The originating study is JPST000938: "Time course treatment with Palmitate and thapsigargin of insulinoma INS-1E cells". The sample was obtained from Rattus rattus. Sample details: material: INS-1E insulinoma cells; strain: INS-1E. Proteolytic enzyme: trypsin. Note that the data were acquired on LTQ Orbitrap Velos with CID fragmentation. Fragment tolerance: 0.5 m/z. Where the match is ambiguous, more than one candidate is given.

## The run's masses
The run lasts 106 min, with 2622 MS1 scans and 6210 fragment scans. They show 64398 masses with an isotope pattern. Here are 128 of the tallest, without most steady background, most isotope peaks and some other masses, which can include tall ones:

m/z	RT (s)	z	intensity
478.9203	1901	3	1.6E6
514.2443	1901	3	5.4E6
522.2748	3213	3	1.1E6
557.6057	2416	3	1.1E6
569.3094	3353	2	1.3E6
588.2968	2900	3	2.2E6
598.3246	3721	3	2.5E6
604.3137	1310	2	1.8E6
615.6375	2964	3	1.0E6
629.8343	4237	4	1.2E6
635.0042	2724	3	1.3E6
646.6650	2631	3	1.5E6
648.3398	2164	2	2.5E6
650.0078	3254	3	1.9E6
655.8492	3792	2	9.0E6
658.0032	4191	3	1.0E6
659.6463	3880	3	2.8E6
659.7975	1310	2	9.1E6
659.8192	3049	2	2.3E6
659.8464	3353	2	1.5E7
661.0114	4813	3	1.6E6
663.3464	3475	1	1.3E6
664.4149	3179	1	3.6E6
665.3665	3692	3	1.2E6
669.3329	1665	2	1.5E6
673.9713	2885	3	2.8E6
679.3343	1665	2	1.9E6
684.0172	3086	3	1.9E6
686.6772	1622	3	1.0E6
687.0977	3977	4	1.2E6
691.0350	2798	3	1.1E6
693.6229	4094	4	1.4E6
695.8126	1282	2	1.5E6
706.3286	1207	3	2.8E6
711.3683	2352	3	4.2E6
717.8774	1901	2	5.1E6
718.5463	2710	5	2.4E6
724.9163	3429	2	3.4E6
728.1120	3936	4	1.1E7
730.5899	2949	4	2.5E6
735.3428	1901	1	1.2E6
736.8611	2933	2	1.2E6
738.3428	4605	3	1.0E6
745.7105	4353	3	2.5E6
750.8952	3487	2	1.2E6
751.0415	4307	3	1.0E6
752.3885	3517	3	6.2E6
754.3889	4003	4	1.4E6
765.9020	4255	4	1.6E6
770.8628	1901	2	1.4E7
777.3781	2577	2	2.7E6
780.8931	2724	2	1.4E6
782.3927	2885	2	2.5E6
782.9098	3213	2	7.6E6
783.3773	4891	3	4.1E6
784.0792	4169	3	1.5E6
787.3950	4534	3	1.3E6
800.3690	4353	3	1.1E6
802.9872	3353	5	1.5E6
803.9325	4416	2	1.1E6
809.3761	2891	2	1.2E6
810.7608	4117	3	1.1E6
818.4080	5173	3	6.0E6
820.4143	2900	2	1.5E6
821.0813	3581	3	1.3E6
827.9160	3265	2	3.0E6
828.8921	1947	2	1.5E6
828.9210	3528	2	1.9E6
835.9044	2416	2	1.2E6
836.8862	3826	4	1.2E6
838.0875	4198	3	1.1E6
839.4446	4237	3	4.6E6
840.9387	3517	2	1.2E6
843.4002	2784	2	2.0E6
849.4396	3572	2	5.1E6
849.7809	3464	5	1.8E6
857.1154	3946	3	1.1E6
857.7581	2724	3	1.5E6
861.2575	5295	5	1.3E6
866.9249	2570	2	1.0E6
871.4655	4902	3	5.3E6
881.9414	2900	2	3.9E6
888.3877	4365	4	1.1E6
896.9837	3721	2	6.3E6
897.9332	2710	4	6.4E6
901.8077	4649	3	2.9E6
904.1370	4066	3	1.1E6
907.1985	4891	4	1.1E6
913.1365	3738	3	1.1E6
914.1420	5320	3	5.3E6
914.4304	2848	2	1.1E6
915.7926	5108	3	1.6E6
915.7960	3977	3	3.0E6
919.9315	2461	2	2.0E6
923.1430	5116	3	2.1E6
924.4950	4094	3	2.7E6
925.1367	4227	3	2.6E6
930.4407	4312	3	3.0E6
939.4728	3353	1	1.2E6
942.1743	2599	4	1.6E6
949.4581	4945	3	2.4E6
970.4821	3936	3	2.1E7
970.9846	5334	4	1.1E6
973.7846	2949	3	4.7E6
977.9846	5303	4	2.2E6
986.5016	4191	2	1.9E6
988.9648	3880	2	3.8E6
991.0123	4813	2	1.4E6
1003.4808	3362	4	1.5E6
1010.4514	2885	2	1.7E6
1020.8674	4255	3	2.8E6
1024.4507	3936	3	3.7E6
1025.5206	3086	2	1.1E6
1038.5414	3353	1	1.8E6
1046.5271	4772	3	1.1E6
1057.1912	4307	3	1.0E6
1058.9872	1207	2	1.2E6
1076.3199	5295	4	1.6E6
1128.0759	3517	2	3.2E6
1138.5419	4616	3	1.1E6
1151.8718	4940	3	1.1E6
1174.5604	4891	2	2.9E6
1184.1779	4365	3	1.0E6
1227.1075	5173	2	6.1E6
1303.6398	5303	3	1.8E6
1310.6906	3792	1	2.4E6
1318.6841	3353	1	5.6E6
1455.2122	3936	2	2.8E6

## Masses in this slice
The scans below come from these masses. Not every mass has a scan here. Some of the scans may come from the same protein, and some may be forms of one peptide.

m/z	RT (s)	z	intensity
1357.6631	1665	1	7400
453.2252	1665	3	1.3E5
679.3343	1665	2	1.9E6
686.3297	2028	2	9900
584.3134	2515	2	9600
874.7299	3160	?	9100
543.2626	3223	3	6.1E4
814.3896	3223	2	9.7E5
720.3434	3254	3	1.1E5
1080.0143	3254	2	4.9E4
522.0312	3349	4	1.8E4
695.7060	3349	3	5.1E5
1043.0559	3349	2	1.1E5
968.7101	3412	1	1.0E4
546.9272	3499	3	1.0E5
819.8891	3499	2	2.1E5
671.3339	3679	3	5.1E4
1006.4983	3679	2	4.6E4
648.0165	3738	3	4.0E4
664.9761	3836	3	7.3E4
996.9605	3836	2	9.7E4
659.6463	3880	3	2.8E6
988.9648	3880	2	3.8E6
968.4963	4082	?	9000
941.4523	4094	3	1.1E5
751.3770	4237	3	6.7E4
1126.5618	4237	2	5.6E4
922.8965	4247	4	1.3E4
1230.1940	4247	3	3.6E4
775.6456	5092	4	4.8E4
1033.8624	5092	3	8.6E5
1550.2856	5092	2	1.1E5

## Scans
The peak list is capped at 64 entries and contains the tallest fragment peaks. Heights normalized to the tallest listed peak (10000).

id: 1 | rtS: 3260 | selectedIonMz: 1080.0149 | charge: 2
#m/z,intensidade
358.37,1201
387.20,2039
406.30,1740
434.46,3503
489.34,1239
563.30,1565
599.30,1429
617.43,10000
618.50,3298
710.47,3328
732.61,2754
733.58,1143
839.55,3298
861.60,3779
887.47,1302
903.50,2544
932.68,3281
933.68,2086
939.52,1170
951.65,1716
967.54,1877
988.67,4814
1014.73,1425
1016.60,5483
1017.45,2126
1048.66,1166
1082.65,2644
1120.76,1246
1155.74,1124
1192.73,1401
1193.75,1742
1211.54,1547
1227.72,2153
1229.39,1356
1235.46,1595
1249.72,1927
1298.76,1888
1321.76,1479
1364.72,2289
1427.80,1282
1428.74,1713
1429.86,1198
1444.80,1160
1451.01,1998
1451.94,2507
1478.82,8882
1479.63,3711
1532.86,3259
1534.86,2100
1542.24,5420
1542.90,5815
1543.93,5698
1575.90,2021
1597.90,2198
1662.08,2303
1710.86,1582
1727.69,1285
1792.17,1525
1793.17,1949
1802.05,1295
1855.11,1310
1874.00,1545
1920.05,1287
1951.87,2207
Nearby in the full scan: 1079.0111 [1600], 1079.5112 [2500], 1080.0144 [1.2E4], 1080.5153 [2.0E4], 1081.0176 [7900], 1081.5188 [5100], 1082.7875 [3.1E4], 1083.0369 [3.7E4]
Sequences that fit: {"[iTRAQ8plex]-EEM[Oxidation]EQLFAEDQGGVTR": "very high, 99%"}
Fragment matches: 617.43 = y6 | 1542.90 = b10 | 1543.93 = b10 13C | 861.60 = y8 | 434.46 = b1 | 710.47 = b3 | 618.50 = y6 13C | 839.55 = b4 | 932.68 = y9 | 732.61 = y7 | 1227.72 = b7 | 933.68 = y9 13C | 1298.76 = b8 | 967.54 = b5 | 406.30 = a1 | 1710.86 = b12-NH3 | 1192.73 = y11 | 1427.80 = b9 | 489.34 = y5 | 358.37 = y3-NH3 | 939.52 = a5 | 733.58 = y7 13C

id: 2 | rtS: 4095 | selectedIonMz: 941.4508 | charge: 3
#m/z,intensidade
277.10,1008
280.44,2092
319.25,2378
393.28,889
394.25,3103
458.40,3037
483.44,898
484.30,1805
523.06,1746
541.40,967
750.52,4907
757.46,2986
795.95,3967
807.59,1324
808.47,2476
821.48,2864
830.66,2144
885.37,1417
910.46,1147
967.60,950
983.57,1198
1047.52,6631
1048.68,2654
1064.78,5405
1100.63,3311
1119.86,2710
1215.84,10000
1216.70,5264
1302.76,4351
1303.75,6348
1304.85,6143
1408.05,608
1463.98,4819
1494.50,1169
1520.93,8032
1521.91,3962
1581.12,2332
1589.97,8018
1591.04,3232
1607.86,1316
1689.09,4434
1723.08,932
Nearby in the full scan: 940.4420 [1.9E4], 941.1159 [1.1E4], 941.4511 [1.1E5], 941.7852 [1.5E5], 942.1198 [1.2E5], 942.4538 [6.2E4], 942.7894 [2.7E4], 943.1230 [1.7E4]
Sequences that fit: {"[iTRAQ8plex]-W[Dioxidation]NAVQEEVDLSPAPEAEVEAM[Oxidation]R": "low, 40%"}
Fragment matches: 1215.84 = b19^2+ or y11 | 1520.93 = b10 | 1589.97 = b11-H2O | 1047.52 = y9 | 1064.78 = b6 | 750.52 = y6 | 1302.76 = y12 | 1521.91 = b10 13C | 1100.63 = y10-H2O | 1591.04 = b11-H2O 13C | 821.48 = y7 | 1048.68 = y9 13C | 319.25 = b2^2+ | 807.59 = b4 | 1607.86 = b11 | 393.28 = y3 | 1408.05 = b9

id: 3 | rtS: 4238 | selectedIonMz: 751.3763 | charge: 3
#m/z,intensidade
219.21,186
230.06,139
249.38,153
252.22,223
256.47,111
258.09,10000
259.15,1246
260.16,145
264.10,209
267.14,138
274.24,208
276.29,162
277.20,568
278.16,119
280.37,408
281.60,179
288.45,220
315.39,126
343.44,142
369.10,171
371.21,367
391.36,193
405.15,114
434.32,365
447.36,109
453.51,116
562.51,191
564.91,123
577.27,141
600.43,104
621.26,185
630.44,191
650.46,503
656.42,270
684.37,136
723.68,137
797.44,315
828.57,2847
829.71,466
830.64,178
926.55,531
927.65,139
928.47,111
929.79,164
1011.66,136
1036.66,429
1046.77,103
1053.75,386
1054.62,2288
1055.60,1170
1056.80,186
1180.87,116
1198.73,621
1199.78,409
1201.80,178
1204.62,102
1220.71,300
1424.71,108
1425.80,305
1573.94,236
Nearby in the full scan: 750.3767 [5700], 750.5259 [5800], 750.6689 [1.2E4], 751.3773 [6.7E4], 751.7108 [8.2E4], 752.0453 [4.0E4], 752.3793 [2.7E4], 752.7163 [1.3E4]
Sequences that fit: {"[iTRAQ8plex]-ETDFEQPC[Carbamidomethyl]LPTDNLLR": "very high, 99%"}
Fragment matches: 258.09 = y4^2+ | 828.57 = y7 | 1054.62 = b6 | 1055.60 = b6 13C | 1198.73 = y10 | 926.55 = b5 | 650.46 = b3 | 829.71 = y7 13C | 1036.66 = b6-H2O | 1199.78 = y10 13C | 434.32 = b1 | 797.44 = b4 | 656.42 = b8^2+ | 288.45 = y2 | 927.65 = b5 13C

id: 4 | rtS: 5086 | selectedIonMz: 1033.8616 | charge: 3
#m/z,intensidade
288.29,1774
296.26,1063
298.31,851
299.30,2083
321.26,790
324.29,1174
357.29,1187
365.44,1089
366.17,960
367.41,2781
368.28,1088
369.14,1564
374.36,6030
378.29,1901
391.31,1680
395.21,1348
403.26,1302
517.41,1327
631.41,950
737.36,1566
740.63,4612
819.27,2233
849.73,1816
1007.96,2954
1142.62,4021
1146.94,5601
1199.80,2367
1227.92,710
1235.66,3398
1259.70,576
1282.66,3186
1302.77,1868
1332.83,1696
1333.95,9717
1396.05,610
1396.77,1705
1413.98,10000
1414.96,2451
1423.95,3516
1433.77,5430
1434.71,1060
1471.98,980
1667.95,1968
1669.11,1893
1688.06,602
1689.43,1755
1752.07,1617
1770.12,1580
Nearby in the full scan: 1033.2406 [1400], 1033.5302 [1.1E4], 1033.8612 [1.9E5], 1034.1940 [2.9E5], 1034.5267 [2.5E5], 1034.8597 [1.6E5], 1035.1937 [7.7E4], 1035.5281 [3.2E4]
Sequences that fit: {"[iTRAQ8plex]-SFSNEC[Carbamidomethyl]LGTIGPVTPLDASDFALDIR": "high, 90%"}
Fragment matches: 1413.98 = b10 | 1433.77 = y13 | 740.63 = b4 | 1142.62 = b7 | 1235.66 = y11 | 1282.66 = b9-H2O | 1414.96 = b10 13C | 1199.80 = b8 | 849.73 = y7 | 288.29 = y2 | 1396.77 = b10-NH3 | 1332.83 = y12 | 403.26 = y3 | 1434.71 = y13 13C | 1396.05 = b10-H2O

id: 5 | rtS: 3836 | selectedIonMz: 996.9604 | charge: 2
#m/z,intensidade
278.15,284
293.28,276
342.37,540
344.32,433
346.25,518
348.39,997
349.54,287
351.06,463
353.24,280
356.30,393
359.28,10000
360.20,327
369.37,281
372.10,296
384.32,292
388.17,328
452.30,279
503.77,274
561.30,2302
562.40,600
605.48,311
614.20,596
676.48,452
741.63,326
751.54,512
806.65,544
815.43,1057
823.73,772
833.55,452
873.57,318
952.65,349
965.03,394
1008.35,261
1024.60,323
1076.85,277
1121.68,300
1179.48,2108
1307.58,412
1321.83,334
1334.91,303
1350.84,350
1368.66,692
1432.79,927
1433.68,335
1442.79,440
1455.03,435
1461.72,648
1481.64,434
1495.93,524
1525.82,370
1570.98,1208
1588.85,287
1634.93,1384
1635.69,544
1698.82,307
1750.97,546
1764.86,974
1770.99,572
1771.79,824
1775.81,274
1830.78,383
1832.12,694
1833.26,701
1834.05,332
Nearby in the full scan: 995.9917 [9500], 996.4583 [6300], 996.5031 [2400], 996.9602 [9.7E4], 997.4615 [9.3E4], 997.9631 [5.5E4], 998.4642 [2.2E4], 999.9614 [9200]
Sequences that fit: {"[iTRAQ8plex]-FAM[Dioxidation]EPEEFDSDALR": "high, 90%"}
Fragment matches: 359.28 = y3 | 561.30 = y5 | 1634.93 = b11 | 815.43 = b4 | 1432.79 = b9 | 562.40 = y5 13C | 342.37 = y3-NH3 | 676.48 = y6 | 1307.58 = y11 | 952.65 = y8 | 1433.68 = b9 13C | 360.20 = y3 13C | 452.30 = b1

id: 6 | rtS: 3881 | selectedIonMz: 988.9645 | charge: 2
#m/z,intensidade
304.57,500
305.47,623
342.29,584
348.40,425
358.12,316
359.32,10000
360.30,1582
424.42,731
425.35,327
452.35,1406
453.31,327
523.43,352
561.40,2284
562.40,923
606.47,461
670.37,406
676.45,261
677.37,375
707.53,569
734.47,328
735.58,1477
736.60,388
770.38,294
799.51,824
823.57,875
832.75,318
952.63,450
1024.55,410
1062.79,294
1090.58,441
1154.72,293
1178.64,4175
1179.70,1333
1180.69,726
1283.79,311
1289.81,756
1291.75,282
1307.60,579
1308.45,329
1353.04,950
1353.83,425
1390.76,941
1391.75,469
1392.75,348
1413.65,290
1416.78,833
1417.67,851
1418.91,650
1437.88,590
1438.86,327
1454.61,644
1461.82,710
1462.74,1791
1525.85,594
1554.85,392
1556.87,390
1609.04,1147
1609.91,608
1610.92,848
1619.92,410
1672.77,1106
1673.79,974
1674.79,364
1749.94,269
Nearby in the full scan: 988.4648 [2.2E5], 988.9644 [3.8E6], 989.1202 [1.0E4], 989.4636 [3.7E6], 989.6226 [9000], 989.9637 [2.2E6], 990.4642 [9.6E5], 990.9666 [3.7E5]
Compared with scan 5, this peptide measures about 15.99 Da lighter. Recurring here: that scan's b1, y3, y5, y6, y8 and y11. Shifted by that mass: scan 5's b4 to 799.51, b9 to 1416.78.
Sequences that fit: {"[iTRAQ8plex]-FAM[Oxidation]EPEEFDSDALR": "very high, 99%"}
Fragment matches: 359.32 = y3 | 1178.64 = y10 | 561.40 = y5 | 360.30 = y3 13C | 452.35 = b1 | 1179.70 = y10 13C | 1672.77 = b12-NH3 | 1673.79 = b12-NH3 13C | 562.40 = y5 13C | 823.57 = y7 | 1417.67 = b9 13C | 1416.78 = b9 | 799.51 = b4 | 424.42 = a1 | 1454.61 = y12 | 1525.85 = y13 | 342.29 = y3-NH3 | 1307.60 = y11 | 952.63 = y8 | 670.37 = b3 | 523.43 = b2 | 1308.45 = y11 13C | 453.31 = b1 13C | 1283.79 = b8-H2O | 1154.72 = b7 | 676.45 = y6

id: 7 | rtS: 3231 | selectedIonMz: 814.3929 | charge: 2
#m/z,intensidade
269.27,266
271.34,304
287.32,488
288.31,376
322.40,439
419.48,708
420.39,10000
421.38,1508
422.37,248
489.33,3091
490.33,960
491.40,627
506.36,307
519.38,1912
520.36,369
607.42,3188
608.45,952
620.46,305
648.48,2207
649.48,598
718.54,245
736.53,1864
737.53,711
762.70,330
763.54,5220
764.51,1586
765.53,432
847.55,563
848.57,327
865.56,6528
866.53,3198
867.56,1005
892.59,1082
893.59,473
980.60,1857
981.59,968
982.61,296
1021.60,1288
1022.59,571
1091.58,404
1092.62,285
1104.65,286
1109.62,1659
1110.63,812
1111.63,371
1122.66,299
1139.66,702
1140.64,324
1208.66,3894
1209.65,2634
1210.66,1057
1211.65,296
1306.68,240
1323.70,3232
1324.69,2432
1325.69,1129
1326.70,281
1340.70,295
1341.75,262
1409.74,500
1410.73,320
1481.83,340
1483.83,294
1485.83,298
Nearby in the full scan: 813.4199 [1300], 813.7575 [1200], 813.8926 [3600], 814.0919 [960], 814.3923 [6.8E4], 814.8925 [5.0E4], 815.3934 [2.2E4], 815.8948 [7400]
Sequences that fit: {"[iTRAQ8plex]-DVEDEETW[Dioxidation]IR": "high, 90%"}
Fragment matches: 420.39 = b1 | 865.56 = y6 | 763.54 = b4 | 1208.66 = y9 | 866.53 = y6 13C | 607.42 = y4 | 489.33 = y3-NH3 | 1209.65 = y9 13C | 648.48 = b3 | 519.38 = b2 | 736.53 = y5 | 980.60 = y7 | 1109.62 = y8 | 764.51 = b4 13C | 421.38 = b1 13C | 1021.60 = b6 | 892.59 = b5 | 981.59 = y7 13C | 490.33 = y3-NH3 13C | 608.45 = y4 13C | 1110.63 = y8 13C | 737.53 = y5 13C | 649.48 = b3 13C | 1022.59 = b6 13C | 847.55 = y6-H2O | 893.59 = b5 13C | 1091.58 = y8-H2O | 288.31 = y2 | 520.36 = b2 13C | 506.36 = y3 | 620.46 = a3 | 271.34 = y2-NH3 | 1122.66 = b7 | 1340.70 = b8 | 1104.65 = b7-H2O | 1341.75 = b8 13C | 718.54 = y5-H2O

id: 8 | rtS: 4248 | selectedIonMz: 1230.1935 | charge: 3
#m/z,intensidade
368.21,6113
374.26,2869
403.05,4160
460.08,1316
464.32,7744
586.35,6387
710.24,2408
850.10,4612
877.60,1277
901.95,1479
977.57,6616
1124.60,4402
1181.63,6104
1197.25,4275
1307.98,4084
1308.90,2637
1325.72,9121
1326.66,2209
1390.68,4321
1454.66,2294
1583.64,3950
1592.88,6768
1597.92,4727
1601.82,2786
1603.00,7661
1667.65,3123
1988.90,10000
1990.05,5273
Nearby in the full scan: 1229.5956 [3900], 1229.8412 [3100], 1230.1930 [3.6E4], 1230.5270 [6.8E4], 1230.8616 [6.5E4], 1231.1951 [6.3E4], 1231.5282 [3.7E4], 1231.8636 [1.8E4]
Sequences that fit: {"[iTRAQ8plex]-C[Carbamidomethyl]LC[Carbamidomethyl]PSC[Carbamidomethyl]GTENIYDNVFEGSGM[Oxidation]DM[Oxidation]EPSLNR": "high, 90%"}
Fragment matches: 1988.90 = b14 | 1325.72 = y12 | 977.57 = y8 | 586.35 = y5 | 1181.63 = y10 | 1990.05 = b14 13C | 1124.60 = y9 | 1601.82 = y14 | 1454.66 = y13 | 1326.66 = y12 13C

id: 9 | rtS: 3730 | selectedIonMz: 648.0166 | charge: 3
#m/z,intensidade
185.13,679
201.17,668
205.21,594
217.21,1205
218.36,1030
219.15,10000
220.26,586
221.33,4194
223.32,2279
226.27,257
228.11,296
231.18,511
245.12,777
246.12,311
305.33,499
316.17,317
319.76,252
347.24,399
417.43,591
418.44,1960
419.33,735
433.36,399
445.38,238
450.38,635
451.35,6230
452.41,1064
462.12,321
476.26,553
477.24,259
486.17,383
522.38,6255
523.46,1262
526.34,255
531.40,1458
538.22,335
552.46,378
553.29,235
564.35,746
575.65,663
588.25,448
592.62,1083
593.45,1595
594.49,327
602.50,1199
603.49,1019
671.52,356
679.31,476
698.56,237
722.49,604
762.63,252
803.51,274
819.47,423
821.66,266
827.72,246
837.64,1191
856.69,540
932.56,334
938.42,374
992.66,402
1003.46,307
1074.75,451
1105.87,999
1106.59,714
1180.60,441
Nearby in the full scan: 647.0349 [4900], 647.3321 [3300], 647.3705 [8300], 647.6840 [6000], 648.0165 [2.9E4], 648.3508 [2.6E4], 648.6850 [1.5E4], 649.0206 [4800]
Sequences that fit: {"[iTRAQ8plex]-ILAC[Carbamidomethyl]DDLDEAAK[iTRAQ8plex]": "very high, 99%"}
Fragment matches: 522.38 = y2 | 451.35 = y1 | 418.44 = b1 | 593.45 = y3 | 531.40 = b2 | 523.46 = y2 13C | 602.50 = b3 | 837.64 = y5 | 452.41 = y1 13C | 722.49 = y4 | 1180.60 = y8 | 819.47 = y5-H2O | 992.66 = b6 | 433.36 = y1-H2O | 932.56 = y6-H2O | 594.49 = y3 13C | 226.27 = y1^2+ | 762.63 = b4

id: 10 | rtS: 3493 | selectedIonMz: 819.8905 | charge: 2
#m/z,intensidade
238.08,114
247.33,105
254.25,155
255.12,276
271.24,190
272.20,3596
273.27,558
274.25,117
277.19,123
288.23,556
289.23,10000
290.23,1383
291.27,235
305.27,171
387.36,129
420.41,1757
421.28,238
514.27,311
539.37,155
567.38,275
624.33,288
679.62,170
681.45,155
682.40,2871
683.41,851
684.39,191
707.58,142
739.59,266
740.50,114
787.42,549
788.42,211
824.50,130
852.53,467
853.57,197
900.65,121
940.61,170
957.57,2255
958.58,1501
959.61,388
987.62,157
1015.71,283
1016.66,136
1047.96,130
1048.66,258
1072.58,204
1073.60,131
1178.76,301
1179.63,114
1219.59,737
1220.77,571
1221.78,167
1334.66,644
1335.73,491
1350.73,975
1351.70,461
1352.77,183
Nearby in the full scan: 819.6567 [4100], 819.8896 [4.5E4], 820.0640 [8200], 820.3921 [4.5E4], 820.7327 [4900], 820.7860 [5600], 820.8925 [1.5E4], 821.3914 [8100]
Sequences that fit: {"[iTRAQ8plex]-DFDGIYYGDNR": "very high, 99%"}
Fragment matches: 289.23 = y2 | 272.20 = y2-NH3 | 682.40 = b3 | 957.57 = y8 | 420.41 = b1 | 958.58 = y8 13C | 1350.73 = b9 | 683.41 = b3 13C | 1219.59 = y10 | 1220.77 = y10 13C | 787.42 = y6 | 852.53 = b5 | 1351.70 = b9 13C | 1178.76 = b7 | 624.33 = y5 | 1015.71 = b6 | 567.38 = b2 | 739.59 = b4 | 421.28 = b1 13C | 788.42 = y6 13C | 1072.58 = y9 | 853.57 = b5 13C | 1016.66 = b6 13C | 1073.60 = y9 13C | 1179.63 = b7 13C | 740.50 = b4 13C

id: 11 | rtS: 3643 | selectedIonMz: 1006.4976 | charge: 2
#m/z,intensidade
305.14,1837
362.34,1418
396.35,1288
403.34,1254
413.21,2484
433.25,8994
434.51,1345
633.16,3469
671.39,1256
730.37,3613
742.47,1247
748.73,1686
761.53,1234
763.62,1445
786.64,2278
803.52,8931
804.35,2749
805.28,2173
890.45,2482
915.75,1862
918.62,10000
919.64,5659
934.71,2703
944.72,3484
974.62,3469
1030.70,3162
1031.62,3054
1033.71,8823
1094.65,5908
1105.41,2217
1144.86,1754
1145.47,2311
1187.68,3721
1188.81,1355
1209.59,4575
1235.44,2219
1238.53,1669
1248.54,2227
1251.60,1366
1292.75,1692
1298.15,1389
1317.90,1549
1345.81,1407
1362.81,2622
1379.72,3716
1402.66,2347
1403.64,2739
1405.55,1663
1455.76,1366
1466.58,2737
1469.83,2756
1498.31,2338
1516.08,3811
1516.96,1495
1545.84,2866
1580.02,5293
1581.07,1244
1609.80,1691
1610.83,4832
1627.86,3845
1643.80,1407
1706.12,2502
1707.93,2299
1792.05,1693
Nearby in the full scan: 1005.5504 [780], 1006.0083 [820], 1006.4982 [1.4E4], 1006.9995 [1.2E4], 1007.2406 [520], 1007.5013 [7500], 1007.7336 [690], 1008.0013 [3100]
Sequences that fit: {"[iTRAQ8plex]-QISQM[Oxidation]ADDTVAELDR": "very high, 99%"}
Fragment matches: 918.62 = y8 | 433.25 = b1 | 803.52 = y7 | 1033.71 = y9 | 1094.65 = b7 | 919.64 = y8 13C | 1580.02 = y14 | 1209.59 = b8 | 1379.72 = y12 | 804.35 = y7 13C | 1466.58 = y13 | 890.45 = b5-H2O | 1292.75 = b9-H2O | 1609.80 = b12 | 1251.60 = y11 | 403.34 = y3 | 1581.07 = y14 13C | 761.53 = b4

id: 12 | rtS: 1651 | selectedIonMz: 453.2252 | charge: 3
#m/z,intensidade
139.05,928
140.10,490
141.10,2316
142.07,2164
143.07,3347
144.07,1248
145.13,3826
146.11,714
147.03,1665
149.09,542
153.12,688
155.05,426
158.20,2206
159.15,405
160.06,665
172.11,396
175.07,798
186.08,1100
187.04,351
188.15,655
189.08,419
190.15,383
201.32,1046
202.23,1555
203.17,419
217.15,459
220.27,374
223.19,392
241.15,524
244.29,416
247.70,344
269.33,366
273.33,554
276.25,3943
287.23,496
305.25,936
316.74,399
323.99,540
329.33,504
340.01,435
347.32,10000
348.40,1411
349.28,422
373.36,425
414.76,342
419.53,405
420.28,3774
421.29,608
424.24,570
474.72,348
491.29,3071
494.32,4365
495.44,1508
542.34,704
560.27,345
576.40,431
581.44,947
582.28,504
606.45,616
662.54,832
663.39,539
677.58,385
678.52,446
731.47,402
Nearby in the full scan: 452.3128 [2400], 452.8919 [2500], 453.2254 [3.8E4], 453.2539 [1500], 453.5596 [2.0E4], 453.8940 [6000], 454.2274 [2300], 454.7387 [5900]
Sequences that fit: {"[iTRAQ8plex]-DAN[Deamidated]GNSFATR": "very high, 98%"}
Fragment matches: 347.32 = y3 | 494.32 = y4 | 276.25 = y2 | 420.28 = b1 | 491.29 = b2 | 158.20 = y1-NH3 | 495.44 = y4 13C | 581.44 = y5 | 175.07 = y1 | 421.29 = b1 13C

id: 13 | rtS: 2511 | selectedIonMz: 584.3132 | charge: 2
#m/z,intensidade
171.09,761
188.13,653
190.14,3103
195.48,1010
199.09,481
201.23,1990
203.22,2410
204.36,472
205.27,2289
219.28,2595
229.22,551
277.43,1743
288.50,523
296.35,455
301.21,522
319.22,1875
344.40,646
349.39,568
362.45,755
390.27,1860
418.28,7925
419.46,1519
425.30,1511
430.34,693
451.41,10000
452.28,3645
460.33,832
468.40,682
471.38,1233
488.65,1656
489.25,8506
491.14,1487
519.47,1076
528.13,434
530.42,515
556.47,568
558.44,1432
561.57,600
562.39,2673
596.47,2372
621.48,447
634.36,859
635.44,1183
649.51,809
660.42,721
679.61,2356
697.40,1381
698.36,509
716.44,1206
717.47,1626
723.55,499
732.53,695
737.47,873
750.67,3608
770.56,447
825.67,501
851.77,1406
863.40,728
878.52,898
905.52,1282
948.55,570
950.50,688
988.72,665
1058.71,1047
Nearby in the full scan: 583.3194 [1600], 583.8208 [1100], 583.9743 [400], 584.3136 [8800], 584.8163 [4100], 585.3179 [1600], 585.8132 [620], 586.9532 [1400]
Sequences that fit: {"[Acetyl]-M[Oxidation]EVAVEK[iTRAQ8plex]": "high, 95%"}
Fragment matches: 451.41 = y1 | 489.25 = b4 | 418.28 = b3 | 452.28 = y1 13C | 750.67 = y4 | 190.14 = b1 | 562.39 = y2-H2O | 679.61 = y3 | 319.22 = b2 | 390.27 = a3 | 717.47 = b6 | 419.46 = b3 13C | 425.30 = y5^2+ | 471.38 = b4-H2O | 732.53 = y4-H2O | 301.21 = b2-H2O

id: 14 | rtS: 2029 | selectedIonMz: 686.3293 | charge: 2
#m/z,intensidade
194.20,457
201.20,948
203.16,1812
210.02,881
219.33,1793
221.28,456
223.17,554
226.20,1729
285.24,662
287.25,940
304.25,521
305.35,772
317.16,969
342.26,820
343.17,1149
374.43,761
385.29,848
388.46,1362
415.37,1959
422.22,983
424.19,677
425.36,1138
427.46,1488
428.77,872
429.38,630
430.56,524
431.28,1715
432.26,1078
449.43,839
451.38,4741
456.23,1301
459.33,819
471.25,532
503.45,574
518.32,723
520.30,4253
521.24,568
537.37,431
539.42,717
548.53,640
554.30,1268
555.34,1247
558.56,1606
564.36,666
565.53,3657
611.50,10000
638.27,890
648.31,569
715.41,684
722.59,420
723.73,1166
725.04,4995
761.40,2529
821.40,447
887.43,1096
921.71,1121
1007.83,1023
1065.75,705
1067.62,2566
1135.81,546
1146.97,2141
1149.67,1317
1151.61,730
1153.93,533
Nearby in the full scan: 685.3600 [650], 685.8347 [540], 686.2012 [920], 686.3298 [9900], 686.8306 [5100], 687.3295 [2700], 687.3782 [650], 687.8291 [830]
Sequences that fit: {"[Acetyl]-M[Oxidation]ENSQLC[Carbamidomethyl]K[iTRAQ8plex]": "high, 90%"}
Fragment matches: 611.50 = y2 | 451.38 = y1 | 520.30 = b4 | 761.40 = b6 | 415.37 = b3-H2O | 648.31 = b5 | 521.24 = b4 13C

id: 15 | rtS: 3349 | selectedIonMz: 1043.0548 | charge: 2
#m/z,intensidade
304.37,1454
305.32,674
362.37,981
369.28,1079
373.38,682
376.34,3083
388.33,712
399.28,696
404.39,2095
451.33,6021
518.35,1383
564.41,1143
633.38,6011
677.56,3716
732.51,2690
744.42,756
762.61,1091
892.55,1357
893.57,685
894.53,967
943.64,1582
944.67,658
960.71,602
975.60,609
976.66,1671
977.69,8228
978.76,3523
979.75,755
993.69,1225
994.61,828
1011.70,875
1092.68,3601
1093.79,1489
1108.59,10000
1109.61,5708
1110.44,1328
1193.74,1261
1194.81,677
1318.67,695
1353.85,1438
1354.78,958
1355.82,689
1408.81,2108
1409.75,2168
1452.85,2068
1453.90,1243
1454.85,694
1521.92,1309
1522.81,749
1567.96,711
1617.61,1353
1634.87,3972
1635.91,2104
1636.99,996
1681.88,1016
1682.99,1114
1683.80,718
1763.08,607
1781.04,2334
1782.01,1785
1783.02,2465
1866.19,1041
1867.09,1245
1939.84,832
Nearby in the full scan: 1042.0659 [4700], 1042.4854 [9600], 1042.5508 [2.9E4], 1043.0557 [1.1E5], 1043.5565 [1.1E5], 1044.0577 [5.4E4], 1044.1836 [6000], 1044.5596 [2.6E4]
Sequences that fit: {"[iTRAQ8plex]-VNDVC[Carbamidomethyl]TN[Deamidated]GQDLIK[iTRAQ8plex]": "very high, 99%"}
Fragment matches: 1108.59 = b7 | 977.69 = y6 | 451.33 = y1 | 633.38 = b3 | 1109.61 = b7 13C | 1634.87 = b12 | 677.56 = y3 | 1092.68 = y7 | 978.76 = y6 13C | 376.34 = a1 | 732.51 = b4 | 1409.75 = b10 13C | 1408.81 = b10 | 1635.91 = b12 13C | 404.39 = b1 | 1452.85 = y10 | 1093.79 = y7 13C | 1353.85 = y9 | 518.35 = b2 | 892.55 = b5 | 1521.92 = b11 | 1193.74 = y8 | 1453.90 = y10 13C | 993.69 = b6 | 564.41 = y2 | 1682.99 = y12 13C | 1681.88 = y12 | 1354.78 = y9 13C | 994.61 = b6 13C | 1522.81 = b11 13C | 1567.96 = y11 | 893.57 = b5 13C | 1194.81 = y8 13C | 975.60 = b6-H2O | 960.71 = y6-NH3

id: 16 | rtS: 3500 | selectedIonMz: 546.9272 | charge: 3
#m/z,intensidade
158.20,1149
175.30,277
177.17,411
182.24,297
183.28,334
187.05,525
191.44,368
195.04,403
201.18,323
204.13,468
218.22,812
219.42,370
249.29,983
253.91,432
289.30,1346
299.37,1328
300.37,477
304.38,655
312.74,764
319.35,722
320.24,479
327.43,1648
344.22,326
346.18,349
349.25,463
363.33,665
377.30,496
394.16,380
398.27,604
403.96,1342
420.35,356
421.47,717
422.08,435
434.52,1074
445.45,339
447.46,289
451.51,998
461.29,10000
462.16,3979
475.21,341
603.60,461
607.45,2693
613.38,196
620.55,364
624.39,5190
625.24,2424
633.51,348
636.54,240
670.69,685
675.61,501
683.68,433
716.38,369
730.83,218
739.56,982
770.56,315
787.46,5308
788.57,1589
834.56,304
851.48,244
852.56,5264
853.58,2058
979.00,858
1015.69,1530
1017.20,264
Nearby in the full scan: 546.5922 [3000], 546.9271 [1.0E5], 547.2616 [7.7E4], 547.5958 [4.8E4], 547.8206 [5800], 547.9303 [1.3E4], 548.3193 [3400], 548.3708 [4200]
The same neutral mass as scan 10, in a different charge state and at about the same time. Recurring here: scan 10's b1, b4, b5, b6, y2, y5 and y6.
Sequences that fit: {"[iTRAQ8plex]-DFDGIYYGDNR": "very high, 99%"}
Fragment matches: 461.29 = y4 | 787.46 = y6 | 852.56 = b5 | 624.39 = y5 | 462.16 = y4 13C | 607.45 = y5-NH3 | 625.24 = y5 13C | 853.58 = b5 13C | 788.57 = y6 13C | 1015.69 = b6 | 289.30 = y2 | 158.20 = y1-NH3 | 739.56 = b4 | 312.74 = y5^2+ | 420.35 = b1 | 834.56 = b5-H2O | 175.30 = y1

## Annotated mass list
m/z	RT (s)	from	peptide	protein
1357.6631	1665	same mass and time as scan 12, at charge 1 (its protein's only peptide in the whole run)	[iTRAQ8plex]-DAN[Deamidated]GNSFATR	Rps4x (rests on one peptide)
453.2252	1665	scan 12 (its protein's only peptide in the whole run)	[iTRAQ8plex]-DAN[Deamidated]GNSFATR	Rps4x (rests on one peptide)
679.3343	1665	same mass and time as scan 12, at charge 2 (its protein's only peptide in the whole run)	[iTRAQ8plex]-DAN[Deamidated]GNSFATR	Rps4x (rests on one peptide)
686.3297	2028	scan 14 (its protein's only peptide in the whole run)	[Acetyl]-M[Oxidation]ENSQLC[Carbamidomethyl]K[iTRAQ8plex]	Hnrnpa0 (rests on one peptide)
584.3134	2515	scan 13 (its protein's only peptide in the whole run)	[Acetyl]-M[Oxidation]EVAVEK[iTRAQ8plex]	Trim24 (rests on one peptide)
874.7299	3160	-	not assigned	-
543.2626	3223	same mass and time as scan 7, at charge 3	[iTRAQ8plex]-DVEDEETW[Dioxidation]IR	Sptan1
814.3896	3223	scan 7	[iTRAQ8plex]-DVEDEETW[Dioxidation]IR	Sptan1
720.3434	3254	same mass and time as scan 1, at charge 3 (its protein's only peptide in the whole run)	[iTRAQ8plex]-EEM[Oxidation]EQLFAEDQGGVTR	Trip11 (rests on one peptide)
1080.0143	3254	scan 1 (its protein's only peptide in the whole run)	[iTRAQ8plex]-EEM[Oxidation]EQLFAEDQGGVTR	Trip11 (rests on one peptide)
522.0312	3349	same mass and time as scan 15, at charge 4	[iTRAQ8plex]-VNDVC[Carbamidomethyl]TN[Deamidated]GQDLIK[iTRAQ8plex]	Sptan1
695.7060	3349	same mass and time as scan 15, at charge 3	[iTRAQ8plex]-VNDVC[Carbamidomethyl]TN[Deamidated]GQDLIK[iTRAQ8plex]	Sptan1
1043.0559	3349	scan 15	[iTRAQ8plex]-VNDVC[Carbamidomethyl]TN[Deamidated]GQDLIK[iTRAQ8plex]	Sptan1
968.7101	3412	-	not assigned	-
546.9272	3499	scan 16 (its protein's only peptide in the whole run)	[iTRAQ8plex]-DFDGIYYGDNR	C9h6orf132 (rests on one peptide)
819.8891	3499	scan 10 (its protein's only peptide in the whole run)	[iTRAQ8plex]-DFDGIYYGDNR	C9h6orf132 (rests on one peptide)
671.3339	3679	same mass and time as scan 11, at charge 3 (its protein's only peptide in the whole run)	[iTRAQ8plex]-QISQM[Oxidation]ADDTVAELDR	Mrrf (rests on one peptide)
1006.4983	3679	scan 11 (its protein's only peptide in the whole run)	[iTRAQ8plex]-QISQM[Oxidation]ADDTVAELDR	Mrrf (rests on one peptide)
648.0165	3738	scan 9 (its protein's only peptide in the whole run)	[iTRAQ8plex]-ILAC[Carbamidomethyl]DDLDEAAK[iTRAQ8plex]	Sucla2 (rests on one peptide)
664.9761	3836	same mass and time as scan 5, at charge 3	[iTRAQ8plex]-FAM[Dioxidation]EPEEFDSDALR	a variant or close relative of Pdia4
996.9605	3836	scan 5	[iTRAQ8plex]-FAM[Dioxidation]EPEEFDSDALR	a variant or close relative of Pdia4
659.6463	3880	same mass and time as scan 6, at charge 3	[iTRAQ8plex]-FAM[Oxidation]EPEEFDSDALR	a variant or close relative of Pdia4
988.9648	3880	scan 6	[iTRAQ8plex]-FAM[Oxidation]EPEEFDSDALR	a variant or close relative of Pdia4
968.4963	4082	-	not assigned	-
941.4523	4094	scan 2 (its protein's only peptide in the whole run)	[iTRAQ8plex]-W[Dioxidation]NAVQEEVDLSPAPEAEVEAM[Oxidation]R (only a guess)	Aar2, if the peptide is right (rests on one peptide)
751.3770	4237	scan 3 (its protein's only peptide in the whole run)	[iTRAQ8plex]-ETDFEQPC[Carbamidomethyl]LPTDNLLR	Usp10 (rests on one peptide)
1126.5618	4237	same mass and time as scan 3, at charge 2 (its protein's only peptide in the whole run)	[iTRAQ8plex]-ETDFEQPC[Carbamidomethyl]LPTDNLLR	Usp10 (rests on one peptide)
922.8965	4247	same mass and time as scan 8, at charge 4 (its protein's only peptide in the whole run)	[iTRAQ8plex]-C[Carbamidomethyl]LC[Carbamidomethyl]PSC[Carbamidomethyl]GTENIYDNVFEGSGM[Oxidation]DM[Oxidation]EPSLNR	Pola1 (rests on one peptide)
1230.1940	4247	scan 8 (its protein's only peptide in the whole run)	[iTRAQ8plex]-C[Carbamidomethyl]LC[Carbamidomethyl]PSC[Carbamidomethyl]GTENIYDNVFEGSGM[Oxidation]DM[Oxidation]EPSLNR	Pola1 (rests on one peptide)
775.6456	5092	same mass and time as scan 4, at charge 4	[iTRAQ8plex]-SFSNEC[Carbamidomethyl]LGTIGPVTPLDASDFALDIR	Pam
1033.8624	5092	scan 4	[iTRAQ8plex]-SFSNEC[Carbamidomethyl]LGTIGPVTPLDASDFALDIR	Pam
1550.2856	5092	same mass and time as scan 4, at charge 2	[iTRAQ8plex]-SFSNEC[Carbamidomethyl]LGTIGPVTPLDASDFALDIR	Pam

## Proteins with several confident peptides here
- Scans 7 and 15: 2 peptides of Spectrin alpha chain, non-erythrocytic 1 (Sptan1, P16086, Rattus norvegicus). These scans cover residues 792-801 and 1926-1938 of its 2472 residues.